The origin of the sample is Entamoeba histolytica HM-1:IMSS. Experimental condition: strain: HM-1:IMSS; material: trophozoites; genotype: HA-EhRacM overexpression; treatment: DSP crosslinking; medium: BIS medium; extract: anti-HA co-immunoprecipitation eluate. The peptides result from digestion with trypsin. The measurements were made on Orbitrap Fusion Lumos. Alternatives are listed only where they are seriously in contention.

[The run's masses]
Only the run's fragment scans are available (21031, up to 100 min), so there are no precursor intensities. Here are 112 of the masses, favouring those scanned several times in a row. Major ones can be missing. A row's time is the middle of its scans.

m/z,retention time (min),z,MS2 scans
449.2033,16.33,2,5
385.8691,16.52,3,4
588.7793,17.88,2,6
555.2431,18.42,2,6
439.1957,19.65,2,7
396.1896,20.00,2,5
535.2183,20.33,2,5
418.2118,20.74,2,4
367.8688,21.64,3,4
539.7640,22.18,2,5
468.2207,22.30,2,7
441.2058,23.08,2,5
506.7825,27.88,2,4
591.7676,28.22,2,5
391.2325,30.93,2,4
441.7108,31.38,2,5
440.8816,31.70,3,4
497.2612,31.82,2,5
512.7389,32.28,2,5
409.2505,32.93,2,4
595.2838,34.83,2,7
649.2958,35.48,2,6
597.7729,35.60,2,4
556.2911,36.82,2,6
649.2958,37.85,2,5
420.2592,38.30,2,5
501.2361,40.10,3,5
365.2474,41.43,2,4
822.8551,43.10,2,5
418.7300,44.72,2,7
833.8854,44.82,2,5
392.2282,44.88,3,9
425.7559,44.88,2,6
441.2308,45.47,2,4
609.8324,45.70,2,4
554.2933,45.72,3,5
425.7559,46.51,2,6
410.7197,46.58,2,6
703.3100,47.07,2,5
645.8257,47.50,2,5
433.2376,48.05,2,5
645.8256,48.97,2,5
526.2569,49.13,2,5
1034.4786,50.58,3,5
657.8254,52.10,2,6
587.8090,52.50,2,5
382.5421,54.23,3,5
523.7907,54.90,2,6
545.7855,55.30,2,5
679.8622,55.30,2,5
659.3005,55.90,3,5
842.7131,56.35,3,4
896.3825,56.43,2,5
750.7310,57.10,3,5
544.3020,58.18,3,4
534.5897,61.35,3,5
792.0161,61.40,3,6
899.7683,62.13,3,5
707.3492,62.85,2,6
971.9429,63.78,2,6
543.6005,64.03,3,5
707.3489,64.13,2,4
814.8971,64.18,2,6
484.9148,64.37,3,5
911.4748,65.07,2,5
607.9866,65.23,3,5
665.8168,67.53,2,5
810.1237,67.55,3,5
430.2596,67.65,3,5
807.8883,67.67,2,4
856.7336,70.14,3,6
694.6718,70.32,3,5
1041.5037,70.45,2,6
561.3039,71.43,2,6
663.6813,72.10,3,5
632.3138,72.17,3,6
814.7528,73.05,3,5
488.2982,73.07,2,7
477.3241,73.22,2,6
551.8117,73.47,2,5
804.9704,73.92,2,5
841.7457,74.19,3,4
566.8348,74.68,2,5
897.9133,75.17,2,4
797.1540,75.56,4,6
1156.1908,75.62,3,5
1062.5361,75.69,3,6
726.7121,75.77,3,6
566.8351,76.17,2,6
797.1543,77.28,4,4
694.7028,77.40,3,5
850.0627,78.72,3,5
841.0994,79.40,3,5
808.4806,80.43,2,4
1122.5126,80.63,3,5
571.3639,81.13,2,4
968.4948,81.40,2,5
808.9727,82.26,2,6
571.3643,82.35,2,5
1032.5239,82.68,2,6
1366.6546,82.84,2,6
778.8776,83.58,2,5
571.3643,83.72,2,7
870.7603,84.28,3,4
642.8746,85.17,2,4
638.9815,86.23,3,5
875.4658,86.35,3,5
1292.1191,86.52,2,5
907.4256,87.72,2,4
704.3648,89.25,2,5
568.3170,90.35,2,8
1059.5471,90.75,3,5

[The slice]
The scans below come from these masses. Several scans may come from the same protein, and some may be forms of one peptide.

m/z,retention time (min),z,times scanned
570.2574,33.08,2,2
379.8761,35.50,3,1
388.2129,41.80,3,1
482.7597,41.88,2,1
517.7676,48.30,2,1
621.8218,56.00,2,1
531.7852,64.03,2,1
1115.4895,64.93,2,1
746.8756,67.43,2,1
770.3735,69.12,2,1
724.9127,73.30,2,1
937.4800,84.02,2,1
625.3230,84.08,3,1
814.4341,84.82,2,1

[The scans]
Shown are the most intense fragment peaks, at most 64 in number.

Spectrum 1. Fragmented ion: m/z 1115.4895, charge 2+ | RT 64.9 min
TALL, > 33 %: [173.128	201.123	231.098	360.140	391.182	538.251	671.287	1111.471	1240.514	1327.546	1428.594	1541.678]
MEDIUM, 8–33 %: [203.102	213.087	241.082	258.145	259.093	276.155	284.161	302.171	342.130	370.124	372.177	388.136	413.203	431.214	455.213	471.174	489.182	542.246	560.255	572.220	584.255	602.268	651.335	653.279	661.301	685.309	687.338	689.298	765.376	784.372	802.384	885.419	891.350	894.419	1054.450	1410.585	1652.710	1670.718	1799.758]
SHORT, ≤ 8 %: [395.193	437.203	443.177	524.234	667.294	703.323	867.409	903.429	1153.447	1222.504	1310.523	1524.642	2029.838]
Peak assignments:
* 173.128 = a2
* 201.123 = b2
* 203.102 = TE-28 internal
* 213.087 = TE-18 internal
* 231.098 = TE internal
* 241.082 = EE-18 internal
* 258.145 = y2-18
* 259.093 = EE internal
* 276.155 = y2
* 284.161 = b3-18
* 302.171 = b3
* 342.130 = TEE-18 internal
* 360.140 = TEE internal
* 370.124 = EEE-18 internal
* 372.177 = EEL internal
* 388.136 = EEE internal
* 391.182 = y3
* 413.203 = b4-18
* 431.214 = b4
* 489.182 = TEEE internal
* 538.251 = y4
* 542.246 = b5-18
* 560.255 = b5
* 651.335 = y5
* 661.301 = a6
* 671.287 = b6-18
* 689.298 = b6
* 765.376 = y6
* 784.372 = b7-18
* 802.384 = b7
* 885.419 = b8-18
* 894.419 = y7
* 903.429 = b8
* 1054.450 = y8
* 1111.471 = y9
* 1222.504 = y10-18
* 1240.514 = y10
* 1310.523 = y11-17
* 1327.546 = y11
* 1410.585 = y12-18
* 1428.594 = y12
* 1524.642 = y13-17
* 1541.678 = y13
* 1652.710 = y14-18
* 1670.718 = y14
* 1799.758 = y15
* 2029.838 = y17
Top candidate: TVTEEELTSEGC(+57.02)ENLFDEK
How sure: very strong, 99%

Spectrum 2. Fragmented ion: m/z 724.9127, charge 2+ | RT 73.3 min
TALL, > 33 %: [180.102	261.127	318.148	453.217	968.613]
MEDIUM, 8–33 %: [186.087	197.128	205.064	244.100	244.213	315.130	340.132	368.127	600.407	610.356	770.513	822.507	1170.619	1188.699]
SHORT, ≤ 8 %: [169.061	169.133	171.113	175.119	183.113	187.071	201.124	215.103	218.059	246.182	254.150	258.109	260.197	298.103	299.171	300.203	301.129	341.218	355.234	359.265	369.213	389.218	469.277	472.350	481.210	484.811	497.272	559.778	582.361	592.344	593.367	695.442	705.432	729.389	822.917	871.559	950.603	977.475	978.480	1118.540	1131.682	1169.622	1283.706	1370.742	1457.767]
Peak assignments:
* 171.113 = GI internal
* 197.128 = b2-64
* 205.064 = M(+15.99)G internal
* 246.182 = y2
* 254.150 = b3-64
* 261.127 = b2
* 299.171 = GIGA internal
* 318.148 = b3
* 355.234 = IGAL internal
* 359.265 = y3
* 368.127 = M(+15.99)GY internal
* 369.213 = PTGI internal
* 453.217 = a4
* 472.350 = y4
* 481.210 = b4
* 484.811 = y10(2+)
* 497.272 = PTGIGA internal
* 600.407 = y6
* 770.513 = y8
* 871.559 = y9
* 950.603 = y10-18
* 968.613 = y10
* 977.475 = b10
* 978.480 = b10 M+1
* 1131.682 = y11
* 1188.699 = y12
Top candidate: IM(+15.99)GYPTGIGALLVK
How sure: very strong, 99%

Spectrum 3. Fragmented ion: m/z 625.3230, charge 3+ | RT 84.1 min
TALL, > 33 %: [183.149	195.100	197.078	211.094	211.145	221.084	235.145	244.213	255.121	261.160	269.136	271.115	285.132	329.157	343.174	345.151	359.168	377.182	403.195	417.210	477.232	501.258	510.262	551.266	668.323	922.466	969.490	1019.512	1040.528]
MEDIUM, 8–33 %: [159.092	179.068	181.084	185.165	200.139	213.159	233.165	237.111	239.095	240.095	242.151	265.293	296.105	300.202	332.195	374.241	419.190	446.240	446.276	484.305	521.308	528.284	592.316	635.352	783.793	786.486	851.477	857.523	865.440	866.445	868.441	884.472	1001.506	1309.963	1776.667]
Peak assignments:
* 235.145 = a2
* 261.160 = y5(2+)
* 332.195 = LFA internal
* 359.168 = b3-18
* 374.241 = y4
* 377.182 = b3
* 446.240 = NLFA internal
* 501.258 = y10-18(2+)
* 510.262 = y10(2+)
* 521.308 = y5
* 635.352 = y6
* 865.440 = y8
* 922.466 = y9
* 1001.506 = y10-18
* 1019.512 = y10
Top candidate: VYNLFAFPGTENFAGVK
How sure: strong, 90%

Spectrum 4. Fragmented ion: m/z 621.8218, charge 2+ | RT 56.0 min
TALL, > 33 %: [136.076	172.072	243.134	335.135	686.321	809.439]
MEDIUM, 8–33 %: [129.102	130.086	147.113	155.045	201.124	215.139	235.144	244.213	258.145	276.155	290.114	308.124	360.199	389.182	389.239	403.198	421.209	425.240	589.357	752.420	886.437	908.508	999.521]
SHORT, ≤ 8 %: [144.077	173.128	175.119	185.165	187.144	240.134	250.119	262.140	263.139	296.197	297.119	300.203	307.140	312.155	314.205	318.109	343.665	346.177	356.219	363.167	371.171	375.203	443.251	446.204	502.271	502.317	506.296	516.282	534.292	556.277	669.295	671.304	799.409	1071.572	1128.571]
Peak assignments:
* 129.102 = y1-18
* 130.086 = y1-17
* 136.076 = imm(Y)
* 144.077 = a2
* 147.113 = y1
* 155.045 = b2-17
* 172.072 = b2
* 173.128 = SI-28 internal
* 201.124 = SI internal
* 215.139 = IE-28 internal
* 235.144 = YV-28 internal
* 243.134 = IE internal
* 258.145 = y2-18
* 263.139 = YV internal
* 276.155 = y2
* 290.114 = GYS-18 internal
* 296.197 = SII-18 internal
* 307.140 = a3
* 308.124 = GYS internal
* 314.205 = SII internal
* 318.109 = b3-17
* 335.135 = b3
* 356.219 = IIE internal
* 389.239 = y3
* 421.209 = GYSI internal
* 443.251 = SIIE internal
* 589.357 = y5
* 752.420 = y6
* 809.439 = y7
* 908.508 = y8
* 1071.572 = y9
Top candidate: GNYVGYSIIEK
How sure: very strong, 99%

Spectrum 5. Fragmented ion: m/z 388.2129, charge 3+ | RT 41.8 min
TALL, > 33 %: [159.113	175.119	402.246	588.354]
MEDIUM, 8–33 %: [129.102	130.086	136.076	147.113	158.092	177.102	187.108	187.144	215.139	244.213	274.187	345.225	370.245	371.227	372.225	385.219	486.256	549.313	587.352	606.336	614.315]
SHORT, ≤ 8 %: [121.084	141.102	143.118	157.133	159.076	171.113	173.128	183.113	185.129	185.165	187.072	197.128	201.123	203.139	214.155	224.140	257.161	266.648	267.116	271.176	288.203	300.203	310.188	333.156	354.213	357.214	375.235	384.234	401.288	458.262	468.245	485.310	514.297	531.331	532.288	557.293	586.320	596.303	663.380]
Peak assignments:
* 158.092 = y1-17
* 175.119 = y1
* 257.161 = y2-17
* 266.648 = y4-17(2+)
* 274.187 = y2
* 333.156 = GFQ internal
* 357.214 = b3
* 384.234 = y3-18
* 385.219 = y3-17
* 402.246 = y3
* 458.262 = a4
* 468.245 = b4-18
* 486.256 = b4
* 532.288 = y4-17
* 549.313 = y4
* 557.293 = b5
* 586.320 = a6
* 596.303 = b6-18
* 606.336 = y5
* 614.315 = b6
Top candidate: KLDEAGFQVR
How sure: very strong, 99%

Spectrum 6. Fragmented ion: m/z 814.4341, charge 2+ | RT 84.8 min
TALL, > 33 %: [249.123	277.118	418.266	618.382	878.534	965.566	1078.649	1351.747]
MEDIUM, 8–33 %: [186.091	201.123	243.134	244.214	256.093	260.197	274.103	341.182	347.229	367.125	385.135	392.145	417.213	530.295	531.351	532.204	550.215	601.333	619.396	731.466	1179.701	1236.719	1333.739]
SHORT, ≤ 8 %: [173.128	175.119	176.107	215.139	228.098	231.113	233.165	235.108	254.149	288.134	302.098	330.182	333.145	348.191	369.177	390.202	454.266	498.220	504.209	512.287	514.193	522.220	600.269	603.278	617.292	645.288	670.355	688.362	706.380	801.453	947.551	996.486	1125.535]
Peak assignments:
* 173.128 = IS-28 internal
* 201.123 = IS internal
* 215.139 = TI internal
* 235.108 = SF internal
* 249.123 = a2
* 256.093 = DGT-18 internal
* 260.197 = y2
* 274.103 = DGT internal
* 277.118 = b2
* 302.098 = EDG internal
* 330.182 = ISF-18 internal
* 347.229 = y3
* 348.191 = ISF internal
* 392.145 = b3
* 418.266 = y4
* 522.220 = a5
* 531.351 = y5
* 532.204 = b5-18
* 550.215 = b5
* 618.382 = y6
* 645.288 = b6-18
* 731.466 = y7
* 878.534 = y8
* 947.551 = y9-18
* 965.566 = y9
* 1078.649 = y10
* 1179.701 = y11
* 1236.719 = y12
* 1333.739 = y13-18
* 1351.747 = y13
Top candidate: FEDGTISFLSIASLK
How sure: very strong, 99%

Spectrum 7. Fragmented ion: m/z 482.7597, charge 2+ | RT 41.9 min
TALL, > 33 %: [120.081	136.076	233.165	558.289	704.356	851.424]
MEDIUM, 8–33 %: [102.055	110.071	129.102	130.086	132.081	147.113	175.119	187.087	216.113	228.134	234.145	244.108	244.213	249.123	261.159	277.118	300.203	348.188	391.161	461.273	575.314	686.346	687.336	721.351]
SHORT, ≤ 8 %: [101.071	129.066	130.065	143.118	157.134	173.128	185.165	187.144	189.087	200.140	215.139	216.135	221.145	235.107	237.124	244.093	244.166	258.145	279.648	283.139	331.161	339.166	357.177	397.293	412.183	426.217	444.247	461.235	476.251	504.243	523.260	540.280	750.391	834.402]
Peak assignments:
* 102.055 = imm(E)
* 120.081 = imm(F)
* 129.102 = y1-18
* 130.086 = y1-17
* 147.113 = y1
* 200.140 = NL-28 internal
* 216.135 = y2-18
* 228.134 = NL internal
* 233.165 = a2
* 234.145 = y2
* 244.093 = EN internal
* 249.123 = FE-28 internal
* 261.159 = b2
* 277.118 = FE internal
* 279.648 = y5-17(2+)
* 331.161 = y3-17
* 339.166 = ENL-18 internal
* 348.188 = y3
* 357.177 = ENL internal
* 391.161 = FEN internal
* 426.217 = y7(2+)
* 444.247 = y4-17
* 461.273 = y4
* 476.251 = a4
* 504.243 = b4
* 558.289 = y5-17
* 575.314 = y5
* 686.346 = y6-18
* 687.336 = y6-17
* 704.356 = y6
* 834.402 = y7-17
* 851.424 = y7
Top candidate: IFENLNSK
How sure: very strong, 99%

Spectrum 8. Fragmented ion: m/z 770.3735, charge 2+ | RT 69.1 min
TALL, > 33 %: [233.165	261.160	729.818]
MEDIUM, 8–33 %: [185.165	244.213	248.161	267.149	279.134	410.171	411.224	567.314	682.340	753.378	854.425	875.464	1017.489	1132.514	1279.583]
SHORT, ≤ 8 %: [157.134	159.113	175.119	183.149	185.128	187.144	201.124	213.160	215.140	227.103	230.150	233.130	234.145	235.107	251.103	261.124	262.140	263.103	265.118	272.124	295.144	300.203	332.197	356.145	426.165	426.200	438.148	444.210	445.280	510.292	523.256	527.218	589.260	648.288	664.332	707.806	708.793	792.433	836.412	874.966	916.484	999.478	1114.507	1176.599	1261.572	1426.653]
Peak assignments:
* 230.150 = y2-18
* 233.165 = a2
* 235.107 = FD-28 internal
* 248.161 = y2
* 261.160 = b2
* 263.103 = FD internal
* 265.118 = YT internal
* 267.149 = FF-28 internal
* 272.124 = N(+0.98)GV internal
* 295.144 = FF internal
* 410.171 = FFD internal
* 411.224 = y3
* 426.165 = FDY internal
* 510.292 = y4
* 523.256 = b4
* 527.218 = FDYT internal
* 567.314 = y5
* 664.332 = y6-18
* 682.340 = y6
* 753.378 = y7
* 836.412 = y8-18
* 854.425 = y8
* 999.478 = y9-18
* 1017.489 = y9
* 1114.507 = y10-18
* 1132.514 = y10
* 1261.572 = y11-18
* 1279.583 = y11
* 1426.653 = y12
Top candidate: IFFDYTAN(+0.98)GVYTK
How sure: very strong, 99%

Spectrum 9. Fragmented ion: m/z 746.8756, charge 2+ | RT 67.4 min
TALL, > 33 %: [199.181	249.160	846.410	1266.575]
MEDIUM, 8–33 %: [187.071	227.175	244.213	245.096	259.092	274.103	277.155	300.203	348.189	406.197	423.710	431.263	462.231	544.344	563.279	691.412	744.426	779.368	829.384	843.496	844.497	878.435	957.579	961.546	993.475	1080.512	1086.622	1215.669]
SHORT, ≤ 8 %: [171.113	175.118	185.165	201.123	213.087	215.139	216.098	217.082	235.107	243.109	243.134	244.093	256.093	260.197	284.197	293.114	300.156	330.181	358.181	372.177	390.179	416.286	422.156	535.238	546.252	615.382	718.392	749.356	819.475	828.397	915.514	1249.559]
Peak assignments:
* 171.113 = IG internal
* 187.071 = GE internal
* 199.181 = a2
* 216.098 = TN internal
* 217.082 = ES internal
* 227.175 = b2
* 235.107 = SF internal
* 256.093 = GES-18 internal
* 274.103 = GES internal
* 284.197 = b3
* 300.156 = IGE internal
* 330.181 = y3-18
* 348.189 = y3
* 423.710 = y7(2+)
* 462.231 = y4
* 546.252 = y5-17
* 563.279 = y5
* 749.356 = y6
* 828.397 = y7-18
* 829.384 = y7-17
* 846.410 = y7
* 993.475 = y8
* 1080.512 = y9
* 1249.559 = y11-17
* 1266.575 = y11
Top candidate: LIGESFPWTNNSK
How sure: very strong, 99%
Probably co-isolated: LYEEIVEAQGVLK, charge 2, m/z 745.91; its peaks: y2 260.197, b2 277.155, b3 406.197, y4 416.286, b4 535.238, y5 544.344, y6 615.382, y7 744.426, y8 843.496

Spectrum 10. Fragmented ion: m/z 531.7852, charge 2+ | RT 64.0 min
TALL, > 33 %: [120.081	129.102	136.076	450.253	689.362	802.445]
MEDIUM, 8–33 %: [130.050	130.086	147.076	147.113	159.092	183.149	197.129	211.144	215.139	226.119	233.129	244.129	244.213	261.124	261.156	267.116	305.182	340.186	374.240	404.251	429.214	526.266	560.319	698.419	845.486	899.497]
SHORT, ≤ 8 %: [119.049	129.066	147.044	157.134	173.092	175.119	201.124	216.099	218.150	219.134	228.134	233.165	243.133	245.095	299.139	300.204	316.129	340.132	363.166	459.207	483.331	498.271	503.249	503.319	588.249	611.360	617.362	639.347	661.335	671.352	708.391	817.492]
Peak assignments:
* 129.102 = y1-18
* 130.086 = y1-17
* 136.076 = imm(Y)
* 147.113 = y1
* 159.092 = imm(W)
* 183.149 = PL-28 internal
* 211.144 = PL internal
* 215.139 = LE-28 internal
* 228.134 = IN internal
* 233.129 = a2
* 243.133 = LE internal
* 244.129 = y2-17
* 261.124 = b2
* 261.156 = y2
* 316.129 = EW internal
* 340.186 = PLE internal
* 374.240 = y3
* 429.214 = LEW internal
* 450.253 = y7(2+)
* 503.249 = b4
* 526.266 = PLEW internal
* 560.319 = y4
* 639.347 = PLEWI internal
* 671.352 = y5-18
* 689.362 = y5
* 802.445 = y6
* 899.497 = y7
Top candidate: YPLEWINK
How sure: very strong, 99%

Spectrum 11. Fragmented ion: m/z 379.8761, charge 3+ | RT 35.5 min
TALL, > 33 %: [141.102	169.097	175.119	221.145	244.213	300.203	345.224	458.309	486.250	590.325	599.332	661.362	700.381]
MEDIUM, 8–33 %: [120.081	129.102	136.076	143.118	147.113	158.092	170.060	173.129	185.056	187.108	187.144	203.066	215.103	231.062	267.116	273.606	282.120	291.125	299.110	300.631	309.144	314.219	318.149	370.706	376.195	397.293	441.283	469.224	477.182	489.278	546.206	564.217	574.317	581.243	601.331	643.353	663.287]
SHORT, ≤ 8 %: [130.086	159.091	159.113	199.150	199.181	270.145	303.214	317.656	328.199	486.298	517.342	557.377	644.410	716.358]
Peak assignments:
* 158.092 = y1-17
* 175.119 = y1
* 221.145 = y4-17(2+)
* 282.120 = b5-18(2+)
* 291.125 = b5(2+)
* 328.199 = y3-17
* 345.224 = y3
* 441.283 = y4-17
* 458.309 = y4
* 477.182 = b4-17
* 557.377 = y5
* 564.217 = b5-17
* 581.243 = b5
* 644.410 = y6
* 663.287 = b6-17
Top candidate: QNHNSVLGIR
How sure: very strong, 99%

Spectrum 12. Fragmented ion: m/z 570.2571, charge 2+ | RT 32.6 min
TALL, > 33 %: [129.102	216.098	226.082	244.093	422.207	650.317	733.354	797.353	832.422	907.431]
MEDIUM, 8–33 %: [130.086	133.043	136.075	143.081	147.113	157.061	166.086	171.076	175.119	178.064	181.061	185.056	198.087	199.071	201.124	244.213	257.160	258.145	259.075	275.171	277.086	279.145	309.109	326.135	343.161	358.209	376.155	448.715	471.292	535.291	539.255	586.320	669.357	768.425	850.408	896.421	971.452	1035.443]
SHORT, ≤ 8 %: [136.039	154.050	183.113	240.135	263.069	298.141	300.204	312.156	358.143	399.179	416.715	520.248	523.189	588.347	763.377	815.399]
Peak assignments:
* 129.102 = y1-18
* 130.086 = y1-17
* 147.113 = y1
* 216.098 = a2
* 226.082 = b2-18
* 244.093 = b2
* 257.160 = y2-18
* 258.145 = y2-17
* 263.069 = M(+15.99)D internal
* 275.171 = y2
* 326.135 = b3-17
* 343.161 = b3
* 358.143 = EVM(+15.99)-18 internal
* 358.209 = y3-64
* 376.155 = EVM(+15.99) internal
* 399.179 = y6(2+)
* 416.715 = y7-64(2+)
* 422.207 = y3
* 448.715 = y7(2+)
* 471.292 = y4-64
* 523.189 = M(+15.99)DLM(+15.99) internal
* 535.291 = y4
* 586.320 = y5-64
* 650.317 = y5
* 733.354 = y6-64
* 797.353 = y6
* 832.422 = y7-64
* 896.421 = y7
Top candidate: NEVM(+15.99)DLM(+15.99)QK
How sure: very strong, 99%

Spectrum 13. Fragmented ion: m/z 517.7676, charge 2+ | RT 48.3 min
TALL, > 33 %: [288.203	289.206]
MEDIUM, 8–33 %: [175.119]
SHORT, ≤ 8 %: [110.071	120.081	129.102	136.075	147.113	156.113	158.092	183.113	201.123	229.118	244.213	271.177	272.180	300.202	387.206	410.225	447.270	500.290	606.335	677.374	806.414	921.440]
Against scan 5, this peptide measures about 128.10 Da lighter. Recurring here: scan 5's y1 and y5. Moved by the same mass: that scan's b3 to 229.118 (b2 here).
Peak assignments:
* 120.081 = imm(F)
* 158.092 = y1-17
* 175.119 = y1
* 201.123 = a2
* 229.118 = b2
* 606.335 = y5
* 677.374 = y6
* 806.414 = y7
* 921.440 = y8
Top candidate: LDEAGFQVR
How sure: very strong, 99%

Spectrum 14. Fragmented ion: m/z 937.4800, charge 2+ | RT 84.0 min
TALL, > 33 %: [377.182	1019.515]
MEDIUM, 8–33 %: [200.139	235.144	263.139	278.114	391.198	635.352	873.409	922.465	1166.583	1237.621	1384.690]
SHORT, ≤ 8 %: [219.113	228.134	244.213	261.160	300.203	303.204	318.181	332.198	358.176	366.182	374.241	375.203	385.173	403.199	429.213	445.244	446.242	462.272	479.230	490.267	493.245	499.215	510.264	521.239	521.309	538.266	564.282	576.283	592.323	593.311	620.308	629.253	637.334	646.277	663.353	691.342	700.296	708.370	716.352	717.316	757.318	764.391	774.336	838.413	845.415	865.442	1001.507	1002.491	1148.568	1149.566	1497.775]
Same neutral mass as scan 3, in a different charge state and at about the same time. Recurring here: that scan's b3, y4, y5, y6, y8, y9, y10 and y10(2+).
Peak assignments:
* 200.139 = NL-28 internal
* 219.113 = FA internal
* 228.134 = NL internal
* 235.144 = a2
* 261.160 = LF internal
* 263.139 = b2
* 278.114 = YN internal
* 303.204 = y3
* 332.198 = LFA internal
* 366.182 = FAF internal
* 374.241 = y4
* 375.203 = NLF internal
* 377.182 = b3
* 385.173 = PGTE internal
* 391.198 = YNL internal
* 403.199 = FPGT internal
* 446.242 = NLFA internal
* 462.272 = a4
* 490.267 = b4
* 499.215 = PGTEN internal
* 510.264 = y10(2+)
* 521.309 = y5
* 538.266 = YNLF internal
* 620.308 = b5-17
* 635.352 = y6
* 637.334 = b5
* 691.342 = b6-17
* 708.370 = b6
* 764.391 = y7
* 838.413 = b7-17
* 865.442 = y8
* 922.465 = y9
* 1001.507 = y10-18
* 1002.491 = y10-17
* 1019.515 = y10
* 1148.568 = y11-18
* 1149.566 = y11-17
* 1166.583 = y11
* 1237.621 = y12
* 1384.690 = y13
* 1497.775 = y14
Top candidate: VYNLFAFPGTENFAGVK
How sure: very strong, 99%

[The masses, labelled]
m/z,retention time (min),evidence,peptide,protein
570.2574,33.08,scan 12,NEVM(+15.99)DLM(+15.99)QK,Molybdenum cofactor sulfurase putative (C4LZX1)
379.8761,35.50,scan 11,QNHNSVLGIR,Molybdenum cofactor sulfurase putative (C4LZX1)
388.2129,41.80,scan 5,KLDEAGFQVR,Molybdenum cofactor sulfurase putative (C4LZX1)
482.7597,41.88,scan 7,IFENLNSK,Molybdenum cofactor sulfurase putative (C4LZX1)
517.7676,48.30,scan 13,LDEAGFQVR,Molybdenum cofactor sulfurase putative (C4LZX1)
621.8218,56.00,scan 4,GNYVGYSIIEK,Molybdenum cofactor sulfurase putative (C4LZX1)
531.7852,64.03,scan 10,YPLEWINK,Molybdenum cofactor sulfurase putative (C4LZX1)
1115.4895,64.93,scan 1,TVTEEELTSEGC(+57.02)ENLFDEK,Molybdenum cofactor sulfurase putative (C4LZX1)
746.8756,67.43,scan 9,LIGESFPWTNNSK,Molybdenum cofactor sulfurase putative (C4LZX1)
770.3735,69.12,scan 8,IFFDYTAN(+0.98)GVYTK,Molybdenum cofactor sulfurase putative (C4LZX1)
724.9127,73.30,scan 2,IM(+15.99)GYPTGIGALLVK,Molybdenum cofactor sulfurase putative (C4LZX1)
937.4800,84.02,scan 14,VYNLFAFPGTENFAGVK,Molybdenum cofactor sulfurase putative (C4LZX1)
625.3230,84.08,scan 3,VYNLFAFPGTENFAGVK,Molybdenum cofactor sulfurase putative (C4LZX1)
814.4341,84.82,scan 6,FEDGTISFLSIASLK,Molybdenum cofactor sulfurase putative (C4LZX1)

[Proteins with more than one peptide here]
- Scans 1, 2, 3, 4, 5, 6, 7, 8, 9, 10, 11, 12, 13 and 14: 13 peptides of Molybdenum cofactor sulfurase putative (EHI_194600, C4LZX1). These scans cover residues 87-99, 105-112, 163-175, 181-190, 202-220, 240-264, 308-330, 358-372 and 440-460 of its 532 residues.